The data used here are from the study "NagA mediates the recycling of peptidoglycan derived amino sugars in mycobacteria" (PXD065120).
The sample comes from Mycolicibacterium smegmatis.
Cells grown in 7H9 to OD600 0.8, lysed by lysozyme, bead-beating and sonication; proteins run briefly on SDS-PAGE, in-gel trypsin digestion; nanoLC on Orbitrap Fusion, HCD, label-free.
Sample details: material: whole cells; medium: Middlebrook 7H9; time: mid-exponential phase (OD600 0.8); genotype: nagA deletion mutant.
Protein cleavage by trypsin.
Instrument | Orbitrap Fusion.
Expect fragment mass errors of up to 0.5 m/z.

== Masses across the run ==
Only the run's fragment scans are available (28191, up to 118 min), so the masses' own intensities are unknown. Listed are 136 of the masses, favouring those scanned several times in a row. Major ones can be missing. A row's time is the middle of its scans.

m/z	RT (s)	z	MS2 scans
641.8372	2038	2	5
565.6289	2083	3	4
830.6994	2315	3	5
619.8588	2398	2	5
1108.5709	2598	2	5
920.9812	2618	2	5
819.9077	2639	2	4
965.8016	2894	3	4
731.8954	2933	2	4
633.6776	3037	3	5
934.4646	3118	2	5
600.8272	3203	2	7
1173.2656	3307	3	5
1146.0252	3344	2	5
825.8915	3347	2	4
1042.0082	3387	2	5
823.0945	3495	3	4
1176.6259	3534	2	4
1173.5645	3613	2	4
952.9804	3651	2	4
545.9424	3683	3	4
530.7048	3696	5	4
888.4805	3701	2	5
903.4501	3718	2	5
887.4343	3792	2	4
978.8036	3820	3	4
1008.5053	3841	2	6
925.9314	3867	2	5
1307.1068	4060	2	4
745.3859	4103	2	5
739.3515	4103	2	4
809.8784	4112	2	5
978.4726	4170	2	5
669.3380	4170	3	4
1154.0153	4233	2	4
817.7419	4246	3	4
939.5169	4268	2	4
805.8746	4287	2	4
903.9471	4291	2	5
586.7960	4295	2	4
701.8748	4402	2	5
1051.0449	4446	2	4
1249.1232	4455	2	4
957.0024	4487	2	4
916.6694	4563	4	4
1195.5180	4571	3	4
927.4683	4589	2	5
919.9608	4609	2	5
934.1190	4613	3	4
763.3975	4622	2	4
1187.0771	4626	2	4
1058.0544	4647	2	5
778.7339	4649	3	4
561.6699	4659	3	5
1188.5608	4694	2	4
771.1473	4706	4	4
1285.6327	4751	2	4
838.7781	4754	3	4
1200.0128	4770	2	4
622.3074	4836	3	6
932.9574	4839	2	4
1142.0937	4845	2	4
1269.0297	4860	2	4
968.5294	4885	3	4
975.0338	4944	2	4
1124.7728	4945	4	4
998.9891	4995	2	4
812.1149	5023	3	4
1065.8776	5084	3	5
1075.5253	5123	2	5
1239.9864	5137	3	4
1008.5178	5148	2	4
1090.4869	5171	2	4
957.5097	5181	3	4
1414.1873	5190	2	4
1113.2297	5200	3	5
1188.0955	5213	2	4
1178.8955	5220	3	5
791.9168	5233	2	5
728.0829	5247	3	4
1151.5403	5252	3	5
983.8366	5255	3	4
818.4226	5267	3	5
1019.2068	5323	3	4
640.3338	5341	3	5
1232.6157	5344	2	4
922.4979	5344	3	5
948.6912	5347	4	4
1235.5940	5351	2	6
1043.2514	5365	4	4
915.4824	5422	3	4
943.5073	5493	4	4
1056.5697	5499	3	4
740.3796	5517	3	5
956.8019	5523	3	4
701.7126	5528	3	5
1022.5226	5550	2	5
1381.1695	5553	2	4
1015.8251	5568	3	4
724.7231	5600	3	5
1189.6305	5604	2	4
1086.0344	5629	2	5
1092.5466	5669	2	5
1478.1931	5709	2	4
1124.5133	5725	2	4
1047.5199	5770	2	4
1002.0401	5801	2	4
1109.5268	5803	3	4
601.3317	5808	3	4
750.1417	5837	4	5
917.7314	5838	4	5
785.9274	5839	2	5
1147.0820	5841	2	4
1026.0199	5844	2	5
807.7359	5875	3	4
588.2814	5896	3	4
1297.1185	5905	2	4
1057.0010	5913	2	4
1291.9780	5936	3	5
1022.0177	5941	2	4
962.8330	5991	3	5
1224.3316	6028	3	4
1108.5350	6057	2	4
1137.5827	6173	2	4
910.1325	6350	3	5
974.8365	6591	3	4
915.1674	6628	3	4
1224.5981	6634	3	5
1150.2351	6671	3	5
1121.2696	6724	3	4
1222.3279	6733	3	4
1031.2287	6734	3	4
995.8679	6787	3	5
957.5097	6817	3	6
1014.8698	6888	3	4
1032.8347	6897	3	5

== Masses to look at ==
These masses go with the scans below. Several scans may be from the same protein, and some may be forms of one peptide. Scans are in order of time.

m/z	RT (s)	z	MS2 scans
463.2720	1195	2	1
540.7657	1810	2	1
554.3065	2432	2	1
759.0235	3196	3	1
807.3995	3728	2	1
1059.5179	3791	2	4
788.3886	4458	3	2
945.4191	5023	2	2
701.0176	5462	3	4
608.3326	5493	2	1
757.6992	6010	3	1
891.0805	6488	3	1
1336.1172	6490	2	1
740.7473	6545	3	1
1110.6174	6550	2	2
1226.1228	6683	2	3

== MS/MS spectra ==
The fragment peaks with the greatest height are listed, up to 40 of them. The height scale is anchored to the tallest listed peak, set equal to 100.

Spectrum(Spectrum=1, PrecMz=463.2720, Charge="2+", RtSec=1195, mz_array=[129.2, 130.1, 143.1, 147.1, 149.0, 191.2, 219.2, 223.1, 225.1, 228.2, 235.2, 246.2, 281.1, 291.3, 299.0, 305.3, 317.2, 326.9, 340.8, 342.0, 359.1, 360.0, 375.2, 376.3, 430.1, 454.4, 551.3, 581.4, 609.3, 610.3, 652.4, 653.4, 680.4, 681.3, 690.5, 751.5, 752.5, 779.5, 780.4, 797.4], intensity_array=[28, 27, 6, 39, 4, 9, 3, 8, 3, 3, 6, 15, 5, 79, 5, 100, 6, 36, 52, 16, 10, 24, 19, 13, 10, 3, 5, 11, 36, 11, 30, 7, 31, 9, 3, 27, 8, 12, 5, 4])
Ion assignments:
- 147.1: y1
- 246.2: y2
- 317.2: y3
- 551.3: y5
- 219.2: b2
- 375.2: b3
- 609.3: b5
- 305.3: b5²⁺
- 680.4: b6
- 340.8: b6²⁺
- 779.5: b7
- 129.2: y1-H2O
- 690.5: y6-NH3
- 191.2: a2
- 581.4: a5
- 751.5: a7
- 610.3: b5+i
- 681.3: b6+i
- 780.4: b7+i
Sequence: AFRPHAVK, very high, 99%

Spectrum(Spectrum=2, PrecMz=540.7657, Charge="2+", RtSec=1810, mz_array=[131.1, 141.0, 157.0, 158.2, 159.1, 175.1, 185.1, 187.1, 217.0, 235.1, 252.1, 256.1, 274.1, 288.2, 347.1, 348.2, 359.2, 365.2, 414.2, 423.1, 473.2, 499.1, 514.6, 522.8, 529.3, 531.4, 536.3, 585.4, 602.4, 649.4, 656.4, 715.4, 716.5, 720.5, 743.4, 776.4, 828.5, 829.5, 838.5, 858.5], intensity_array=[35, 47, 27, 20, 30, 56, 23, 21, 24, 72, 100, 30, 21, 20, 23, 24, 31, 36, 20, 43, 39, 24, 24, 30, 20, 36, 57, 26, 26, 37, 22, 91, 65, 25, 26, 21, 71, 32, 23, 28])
Ion assignments:
- 423.1: y3
- 536.3: y4
- 649.4: y5
- 720.5: y6
- 159.1: b2
- 274.1: b3
- 141.0: b2-H2O
- 256.1: b3-H2O
- 414.2: b5-H2O
- 131.1: a2
- 531.4: parent-H2O²⁺
Sequence: GTDSALLM(ox)EK, very high, 99%

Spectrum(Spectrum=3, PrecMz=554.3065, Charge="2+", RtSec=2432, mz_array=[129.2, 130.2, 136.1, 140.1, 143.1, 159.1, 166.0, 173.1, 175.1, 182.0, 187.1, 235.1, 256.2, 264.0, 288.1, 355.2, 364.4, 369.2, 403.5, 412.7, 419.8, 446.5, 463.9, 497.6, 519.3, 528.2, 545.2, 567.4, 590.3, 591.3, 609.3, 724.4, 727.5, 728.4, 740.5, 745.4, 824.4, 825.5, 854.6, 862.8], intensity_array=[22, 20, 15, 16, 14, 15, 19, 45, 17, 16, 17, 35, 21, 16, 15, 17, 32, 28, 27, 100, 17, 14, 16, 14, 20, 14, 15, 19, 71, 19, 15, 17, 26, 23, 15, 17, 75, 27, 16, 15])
Ion assignments:
- 175.1: y1
- 519.3: y4
- 590.3: y5
- 727.5: y6
- 364.4: y6²⁺
- 824.4: y7
- 412.7: y7²⁺
- 143.1: a2
- 256.2: a3
- 545.2: parent-H2O²⁺
- 159.1: imm. W
- 591.3: y5+i
- 825.5: y7+i
Sequence: LGLPHAGTWR, very high, 99%

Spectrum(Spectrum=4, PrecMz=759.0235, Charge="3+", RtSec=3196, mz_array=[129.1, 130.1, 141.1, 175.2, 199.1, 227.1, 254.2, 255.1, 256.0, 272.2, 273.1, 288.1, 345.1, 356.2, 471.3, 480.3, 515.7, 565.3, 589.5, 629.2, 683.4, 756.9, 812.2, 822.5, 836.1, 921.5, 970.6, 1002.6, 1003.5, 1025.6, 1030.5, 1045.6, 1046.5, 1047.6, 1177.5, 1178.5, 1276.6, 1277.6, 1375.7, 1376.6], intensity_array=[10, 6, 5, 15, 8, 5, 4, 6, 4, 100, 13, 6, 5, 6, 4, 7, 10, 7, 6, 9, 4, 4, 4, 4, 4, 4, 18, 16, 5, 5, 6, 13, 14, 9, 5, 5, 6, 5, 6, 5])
Ion assignments:
- 175.2: y1
- 272.2: y2
- 356.2: b4
- 227.1: b5²⁺
- 683.4: b7
- 480.3: b9²⁺
- 1030.5: b10
- 515.7: b10²⁺
- 1177.5: b11
- 589.5: b11²⁺
- 1276.6: b12
- 1375.7: b13
- 756.9: b14²⁺
- 836.1: b16²⁺
- 1002.6: b19²⁺
- 254.2: y2-H2O
- 255.1: y2-NH3
- 1277.6: b12+i
- 1376.6: b13+i
Sequence: AAGRPDDEFAFVVHGTM(ox)ADPR, very high, 99%

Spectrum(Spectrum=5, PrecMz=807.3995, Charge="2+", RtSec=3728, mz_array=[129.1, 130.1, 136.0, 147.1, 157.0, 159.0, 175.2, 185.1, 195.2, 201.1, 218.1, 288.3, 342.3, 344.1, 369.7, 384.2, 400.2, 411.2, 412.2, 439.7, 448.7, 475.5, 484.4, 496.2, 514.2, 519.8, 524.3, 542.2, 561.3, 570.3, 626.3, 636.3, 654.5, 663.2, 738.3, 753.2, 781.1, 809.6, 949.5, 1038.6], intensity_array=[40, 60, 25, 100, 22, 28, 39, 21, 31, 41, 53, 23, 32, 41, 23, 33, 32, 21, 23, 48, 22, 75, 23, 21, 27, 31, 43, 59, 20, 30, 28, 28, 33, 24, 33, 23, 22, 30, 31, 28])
Ion assignments:
- 147.1: y1
- 218.1: y2
- 475.5: y5
- 195.2: b2
- 342.3: b3
- 542.2: b5
- 738.3: b7
- 809.6: b8
- 484.4: b10²⁺
- 1038.6: b11
- 519.8: b11²⁺
- 570.3: b12²⁺
- 129.1: y1-H2O
- 411.2: b4-H2O
- 524.3: b5-H2O
- 514.2: a5
Sequence: HGFSLPVASAATEGAAQ, very high, 99%

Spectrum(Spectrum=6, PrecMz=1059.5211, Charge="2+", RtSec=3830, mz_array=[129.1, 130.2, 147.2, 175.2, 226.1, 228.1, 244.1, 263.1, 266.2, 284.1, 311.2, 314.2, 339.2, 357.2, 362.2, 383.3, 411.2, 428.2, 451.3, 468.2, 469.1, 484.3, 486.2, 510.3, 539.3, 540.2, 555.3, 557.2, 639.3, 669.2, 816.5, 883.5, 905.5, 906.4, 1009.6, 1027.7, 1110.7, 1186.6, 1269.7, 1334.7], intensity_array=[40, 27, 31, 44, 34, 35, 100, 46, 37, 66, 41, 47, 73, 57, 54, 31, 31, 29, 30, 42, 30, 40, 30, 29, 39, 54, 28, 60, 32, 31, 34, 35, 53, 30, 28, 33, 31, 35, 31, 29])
Ion assignments:
- 147.2: y1
- 284.1: y2
- 383.3: y3
- 484.3: y4
- 555.3: y5
- 669.2: y6
- 816.5: y7
- 1186.6: y10
- 244.1: b2
- 357.2: b3
- 486.2: b4
- 557.2: b5
- 129.1: y1-H2O
- 266.2: y2-H2O
- 226.1: b2-H2O
- 339.2: b3-H2O
- 468.2: b4-H2O
- 539.3: b5-H2O
- 540.2: b5-NH3
- 639.3: b6-NH3
Sequence: ENLEAVQFLQEM(ox)NATVHK isolated at M+1, very high, 99%

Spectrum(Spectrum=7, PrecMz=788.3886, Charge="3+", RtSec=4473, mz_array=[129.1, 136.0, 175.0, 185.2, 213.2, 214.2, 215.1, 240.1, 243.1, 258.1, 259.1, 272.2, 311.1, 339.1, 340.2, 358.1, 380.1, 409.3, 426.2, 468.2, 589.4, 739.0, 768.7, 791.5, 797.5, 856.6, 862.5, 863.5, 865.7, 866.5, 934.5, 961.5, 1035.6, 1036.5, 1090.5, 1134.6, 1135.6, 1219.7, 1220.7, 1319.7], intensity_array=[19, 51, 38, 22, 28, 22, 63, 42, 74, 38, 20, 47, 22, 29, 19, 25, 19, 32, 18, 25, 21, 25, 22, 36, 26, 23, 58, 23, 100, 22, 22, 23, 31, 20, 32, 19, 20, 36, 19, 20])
Ion assignments:
- 175.0: y1
- 409.3: y3
- 797.5: y7
- 934.5: y8
- 1035.6: y9
- 1134.6: y10
- 739.0: y14²⁺
- 865.7: y17²⁺
- 243.1: b2
- 856.6: y17-H2O²⁺
- 215.1: a2
- 468.2: y13-H2O³⁺ or y8²⁺
- 136.0: imm. Y
- 1036.5: y9+i
Sequence: LEIDYPGVGDAVVTHTTADAYR, high, 90%

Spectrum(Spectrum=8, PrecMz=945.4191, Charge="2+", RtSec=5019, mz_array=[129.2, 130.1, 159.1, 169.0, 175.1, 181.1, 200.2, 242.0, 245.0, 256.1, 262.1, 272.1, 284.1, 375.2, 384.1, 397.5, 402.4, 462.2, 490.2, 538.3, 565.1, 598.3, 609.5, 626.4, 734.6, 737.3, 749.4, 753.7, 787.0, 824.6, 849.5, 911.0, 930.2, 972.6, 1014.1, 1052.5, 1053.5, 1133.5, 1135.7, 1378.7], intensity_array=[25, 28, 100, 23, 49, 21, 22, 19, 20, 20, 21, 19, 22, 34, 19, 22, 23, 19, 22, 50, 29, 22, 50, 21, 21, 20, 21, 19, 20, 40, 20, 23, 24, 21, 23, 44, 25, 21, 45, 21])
Ion assignments:
- 175.1: y1
- 262.1: y2
- 375.2: y3
- 538.3: y4
- 609.5: y5
- 1052.5: y9
- 245.0: y2-NH3
- 284.1: b2-NH3
- 1053.5: y9+i
Sequence: WNM(ox)GWM(ox)NDTLAYISR, high, 90%

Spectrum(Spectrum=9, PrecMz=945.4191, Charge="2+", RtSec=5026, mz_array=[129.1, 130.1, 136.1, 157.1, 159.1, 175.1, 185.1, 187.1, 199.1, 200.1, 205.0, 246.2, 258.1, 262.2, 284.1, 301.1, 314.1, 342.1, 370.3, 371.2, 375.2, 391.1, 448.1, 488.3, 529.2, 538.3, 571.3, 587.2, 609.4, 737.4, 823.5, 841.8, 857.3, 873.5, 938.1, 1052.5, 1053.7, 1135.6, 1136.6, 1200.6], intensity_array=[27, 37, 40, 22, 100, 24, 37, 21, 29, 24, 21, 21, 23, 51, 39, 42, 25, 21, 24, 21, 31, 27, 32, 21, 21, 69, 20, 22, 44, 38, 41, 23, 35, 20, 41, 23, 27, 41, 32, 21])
The same precursor as scan 8 and at about the same time. The peaks in common include scan 8's y1, y2, y3, y4, y5 and y9.
Ion assignments:
- 175.1: y1
- 262.2: y2
- 375.2: y3
- 538.3: y4
- 609.4: y5
- 823.5: y7
- 1052.5: y9
- 301.1: b2
- 448.1: b3
- 157.1: y1-H2O
- 284.1: b2-NH3
- 488.3: b4-NH3
- 136.1: imm. Y
Sequence: WNM(ox)GWM(ox)NDTLAYISR, very high, 99%

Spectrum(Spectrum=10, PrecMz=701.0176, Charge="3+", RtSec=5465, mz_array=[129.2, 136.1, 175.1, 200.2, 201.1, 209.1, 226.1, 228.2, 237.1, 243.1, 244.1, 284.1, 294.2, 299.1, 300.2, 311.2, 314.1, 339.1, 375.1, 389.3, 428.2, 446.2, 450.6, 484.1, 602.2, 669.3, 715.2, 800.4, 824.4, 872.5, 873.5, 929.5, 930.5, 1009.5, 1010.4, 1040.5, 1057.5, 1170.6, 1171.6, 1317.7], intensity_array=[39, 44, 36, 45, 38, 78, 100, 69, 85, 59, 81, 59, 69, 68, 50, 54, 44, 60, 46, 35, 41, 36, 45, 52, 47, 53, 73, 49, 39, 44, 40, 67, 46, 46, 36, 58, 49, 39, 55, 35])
Ion assignments:
- 284.1: y2
- 484.1: y4
- 669.3: y6
- 800.4: y7
- 1057.5: y9
- 1170.6: y10
- 1317.7: y11
- 244.1: b2
- 929.5: y8 or y16²⁺
Sequence: ENLEAVQFLQEMNATVHK, very high, 99%

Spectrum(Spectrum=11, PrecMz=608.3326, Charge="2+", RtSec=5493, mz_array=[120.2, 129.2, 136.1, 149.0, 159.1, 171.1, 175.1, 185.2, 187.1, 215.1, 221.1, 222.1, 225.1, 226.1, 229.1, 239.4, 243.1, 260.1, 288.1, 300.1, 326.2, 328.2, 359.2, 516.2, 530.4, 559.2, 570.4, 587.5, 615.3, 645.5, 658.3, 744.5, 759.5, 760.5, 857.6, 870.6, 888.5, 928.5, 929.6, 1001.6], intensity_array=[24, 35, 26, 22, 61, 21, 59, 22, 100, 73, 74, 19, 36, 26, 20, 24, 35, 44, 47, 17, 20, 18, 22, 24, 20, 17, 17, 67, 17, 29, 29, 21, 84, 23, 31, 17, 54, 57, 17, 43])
Ion assignments:
- 175.1: y1
- 288.1: y2
- 530.4: y4
- 587.5: y5
- 759.5: y7
- 888.5: y8
- 1001.6: y9
- 215.1: b2
- 328.2: b3
- 928.5: b9
- 570.4: y5-NH3
- 870.6: y8-H2O
- 187.1: a2
- 300.1: a3
- 658.3: y6 or a7
- 760.5: y7+i
- 929.6: b9+i
Sequence: DVLETAGELLR, very high, 99%

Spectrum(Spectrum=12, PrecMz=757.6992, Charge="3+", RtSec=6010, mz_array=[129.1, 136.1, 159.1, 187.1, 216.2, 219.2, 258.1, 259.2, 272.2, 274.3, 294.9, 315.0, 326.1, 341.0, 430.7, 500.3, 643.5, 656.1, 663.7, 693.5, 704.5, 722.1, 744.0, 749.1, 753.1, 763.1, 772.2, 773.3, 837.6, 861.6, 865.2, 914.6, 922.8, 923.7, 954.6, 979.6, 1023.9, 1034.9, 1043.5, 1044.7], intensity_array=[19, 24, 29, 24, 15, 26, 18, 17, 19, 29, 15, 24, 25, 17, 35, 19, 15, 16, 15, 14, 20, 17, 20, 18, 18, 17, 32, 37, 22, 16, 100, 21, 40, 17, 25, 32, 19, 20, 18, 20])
Ion assignments:
- 274.3: y2
- 500.3: y4
- 430.7: y7²⁺
- 772.2: y13²⁺
- 865.2: y14²⁺
- 922.8: y15²⁺
- 187.1: b2
- 315.0: b3
- 763.1: y13-H2O²⁺
- 136.1: imm. Y
- 159.1: imm. W
Sequence: GEQLDWGTYVFDFGRPEVR, very high, 99%

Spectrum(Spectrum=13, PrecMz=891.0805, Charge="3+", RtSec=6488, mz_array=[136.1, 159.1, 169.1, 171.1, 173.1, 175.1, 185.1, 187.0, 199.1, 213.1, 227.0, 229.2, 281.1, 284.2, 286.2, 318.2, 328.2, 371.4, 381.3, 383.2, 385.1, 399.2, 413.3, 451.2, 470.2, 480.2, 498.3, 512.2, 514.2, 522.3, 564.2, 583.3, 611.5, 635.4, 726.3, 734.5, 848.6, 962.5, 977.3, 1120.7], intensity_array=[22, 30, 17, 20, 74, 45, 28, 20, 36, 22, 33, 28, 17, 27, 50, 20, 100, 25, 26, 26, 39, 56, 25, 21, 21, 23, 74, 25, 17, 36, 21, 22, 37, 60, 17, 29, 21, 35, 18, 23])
Ion assignments:
- 175.1: y1
- 522.3: y4
- 635.4: y5
- 318.2: y5²⁺
- 734.5: y6
- 848.6: y7
- 962.5: y8
- 1120.7: y10
- 199.1: b2-H2O
- 286.2: b3-H2O
- 383.2: b4-H2O
- 512.2: b5-H2O
- 136.1: imm. Y
- 159.1: imm. W
Sequence: DTSPEGYSWIDANDSANNVLSFLR, high, 90%

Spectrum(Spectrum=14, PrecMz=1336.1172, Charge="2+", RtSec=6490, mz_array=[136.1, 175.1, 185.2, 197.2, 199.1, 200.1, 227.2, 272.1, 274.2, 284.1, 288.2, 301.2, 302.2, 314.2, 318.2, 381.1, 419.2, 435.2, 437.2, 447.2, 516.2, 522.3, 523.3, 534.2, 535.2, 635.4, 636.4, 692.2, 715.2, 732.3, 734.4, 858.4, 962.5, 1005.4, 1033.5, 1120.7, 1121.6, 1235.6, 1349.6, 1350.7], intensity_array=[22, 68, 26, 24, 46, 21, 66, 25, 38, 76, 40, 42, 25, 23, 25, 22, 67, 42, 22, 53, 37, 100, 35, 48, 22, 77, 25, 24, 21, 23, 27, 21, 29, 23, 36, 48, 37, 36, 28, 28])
The same neutral mass as scan 13, at another charge and at about the same time. The peaks in common include that scan's y1, y4, y5, y6, y8 and y10.
Ion assignments:
- 175.1: y1
- 288.2: y2
- 435.2: y3
- 522.3: y4
- 635.4: y5
- 734.4: y6
- 962.5: y8
- 1033.5: y9
- 1120.7: y10
- 1235.6: y11
- 1349.6: y12
- 199.1: b2-H2O
- 732.3: b7-H2O
- 1005.4: b9-H2O
- 136.1: imm. Y
- 523.3: y4+i
- 636.4: y5+i
- 1121.6: y10+i
- 1350.7: y12+i
Sequence: DTSPEGYSWIDANDSANNVLSFLR, high, 90%

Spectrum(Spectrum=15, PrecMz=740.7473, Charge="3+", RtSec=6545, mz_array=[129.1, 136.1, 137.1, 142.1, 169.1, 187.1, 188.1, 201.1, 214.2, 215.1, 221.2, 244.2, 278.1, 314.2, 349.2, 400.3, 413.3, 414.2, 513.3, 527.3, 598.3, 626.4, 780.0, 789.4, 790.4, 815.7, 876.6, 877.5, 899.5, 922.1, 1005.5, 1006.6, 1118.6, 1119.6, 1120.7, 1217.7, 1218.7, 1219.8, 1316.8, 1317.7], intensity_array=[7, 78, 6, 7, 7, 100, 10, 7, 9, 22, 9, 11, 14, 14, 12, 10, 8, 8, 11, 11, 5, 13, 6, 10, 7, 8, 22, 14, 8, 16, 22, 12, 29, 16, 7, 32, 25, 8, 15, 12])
Ion assignments:
- 244.2: y2
- 400.3: y3
- 201.1: y3²⁺
- 513.3: y4
- 626.4: y5
- 314.2: y5²⁺
- 789.4: y6
- 876.6: y7
- 1005.5: y8
- 1118.6: y9
- 1217.7: y10
- 1316.8: y11
- 780.0: y13²⁺
- 815.7: y14²⁺
- 922.1: y17²⁺
- 215.1: b2
- 129.1: y1-H2O
- 187.1: a2
- 136.1: imm. Y
- 877.5: y7+i
- 1006.6: y8+i
- 1119.6: y9+i
- 1218.7: y10+i
- 1317.7: y11+i
Sequence: DVYGGVAELVVLESYLLRPK, very high, 99%

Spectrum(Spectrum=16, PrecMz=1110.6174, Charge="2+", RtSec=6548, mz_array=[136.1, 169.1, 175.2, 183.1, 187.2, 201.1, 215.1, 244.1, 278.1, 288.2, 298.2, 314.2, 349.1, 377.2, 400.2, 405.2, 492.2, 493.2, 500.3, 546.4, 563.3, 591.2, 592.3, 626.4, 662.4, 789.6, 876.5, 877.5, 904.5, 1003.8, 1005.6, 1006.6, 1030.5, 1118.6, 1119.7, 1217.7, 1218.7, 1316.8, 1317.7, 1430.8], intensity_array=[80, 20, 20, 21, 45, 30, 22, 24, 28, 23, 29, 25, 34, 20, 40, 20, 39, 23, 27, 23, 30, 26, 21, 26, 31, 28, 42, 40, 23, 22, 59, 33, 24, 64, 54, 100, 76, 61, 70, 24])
Same neutral mass as scan 15, at another charge and at about the same time. Shared peaks include that scan's y3, y5, y6, y7, y8, y9, y10 and y11.
Ion assignments:
- 244.1: y2
- 400.2: y3
- 626.4: y5
- 789.6: y6
- 876.5: y7
- 1005.6: y8
- 1118.6: y9
- 1217.7: y10
- 1316.8: y11
- 1003.8: y18²⁺
- 215.1: b2
- 492.2: b5
- 591.2: b6
- 662.4: b7
- 904.5: b9
- 187.2: a2
- 563.3: a6
- 136.1: imm. Y
- 1006.6: y8+i
- 1119.7: y9+i
- 1218.7: y10+i
Sequence: DVYGGVAELVVLESYLLRPK, very high, 99%

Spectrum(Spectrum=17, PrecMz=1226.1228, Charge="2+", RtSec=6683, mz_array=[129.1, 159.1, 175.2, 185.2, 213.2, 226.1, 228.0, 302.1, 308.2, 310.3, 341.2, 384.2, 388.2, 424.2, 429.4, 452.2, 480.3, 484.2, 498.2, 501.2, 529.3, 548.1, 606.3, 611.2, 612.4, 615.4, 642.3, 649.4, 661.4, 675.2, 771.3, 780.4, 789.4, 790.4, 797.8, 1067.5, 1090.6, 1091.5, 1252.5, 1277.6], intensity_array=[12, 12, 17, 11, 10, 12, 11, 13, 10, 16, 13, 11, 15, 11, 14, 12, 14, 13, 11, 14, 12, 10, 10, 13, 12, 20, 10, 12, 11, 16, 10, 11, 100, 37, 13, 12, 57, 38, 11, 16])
Ion assignments:
- 310.3: y2
- 480.3: y4
- 789.4: y7
- 1090.6: y10
- 213.2: b2
- 501.2: b6
- 129.1: y1-H2O
- 771.3: y7-H2O
- 185.2: a2
- 159.1: imm. W
- 790.4: y7+i
- 1091.5: y10+i
Sequence: VLGSSGVWELFWPGFPPDGLYK, high, 90%

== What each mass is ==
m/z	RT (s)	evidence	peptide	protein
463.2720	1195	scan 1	AFRPHAVK	glgB
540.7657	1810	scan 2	GTDSALLM(ox)EK	Alpha/beta hydrolase fold protein (I7FAC0)
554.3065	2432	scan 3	LGLPHAGTWR	glgB
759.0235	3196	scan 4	AAGRPDDEFAFVVHGTM(ox)ADPR	Alpha/beta hydrolase fold protein (I7FAC0)
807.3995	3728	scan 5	HGFSLPVASAATEGAAQ	Alpha/beta hydrolase fold protein (I7FAC0)
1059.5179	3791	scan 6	ENLEAVQFLQEM(ox)NATVHK isolated at M+1	glgB
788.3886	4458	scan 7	LEIDYPGVGDAVVTHTTADAYR	glgB
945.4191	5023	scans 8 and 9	WNM(ox)GWM(ox)NDTLAYISR	glgB
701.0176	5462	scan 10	ENLEAVQFLQEMNATVHK	glgB
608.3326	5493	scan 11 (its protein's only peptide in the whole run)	DVLETAGELLR	Transcriptional regulator, ArsR family protein (A0R0S0) (rests on one peptide)
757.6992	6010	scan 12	GEQLDWGTYVFDFGRPEVR	glgB
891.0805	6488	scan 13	DTSPEGYSWIDANDSANNVLSFLR	glgB
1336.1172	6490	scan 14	DTSPEGYSWIDANDSANNVLSFLR	glgB
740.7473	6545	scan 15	DVYGGVAELVVLESYLLRPK	Alpha/beta hydrolase fold protein (I7FAC0)
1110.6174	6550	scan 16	DVYGGVAELVVLESYLLRPK	Alpha/beta hydrolase fold protein (I7FAC0)
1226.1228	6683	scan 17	VLGSSGVWELFWPGFPPDGLYK	glgB

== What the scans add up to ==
- Scans 1, 3, 6, 7, 8, 9, 10, 12, 13, 14 and 17: 8 peptides of 1,4-alpha-glucan branching enzyme GlgB (glgB, A0R1Y4). These scans cover residues 48-55, 89-110, 182-203, 376-394, 442-459, 492-506, 630-653 and 677-686 of its 736 residues.
- Scans 2, 4, 5, 15 and 16: 4 peptides of Alpha/beta hydrolase fold protein (MSMEI_2029, I7FAC0). These scans cover residues 30-49, 91-100, 246-266 and 393-409 of its 409 residues.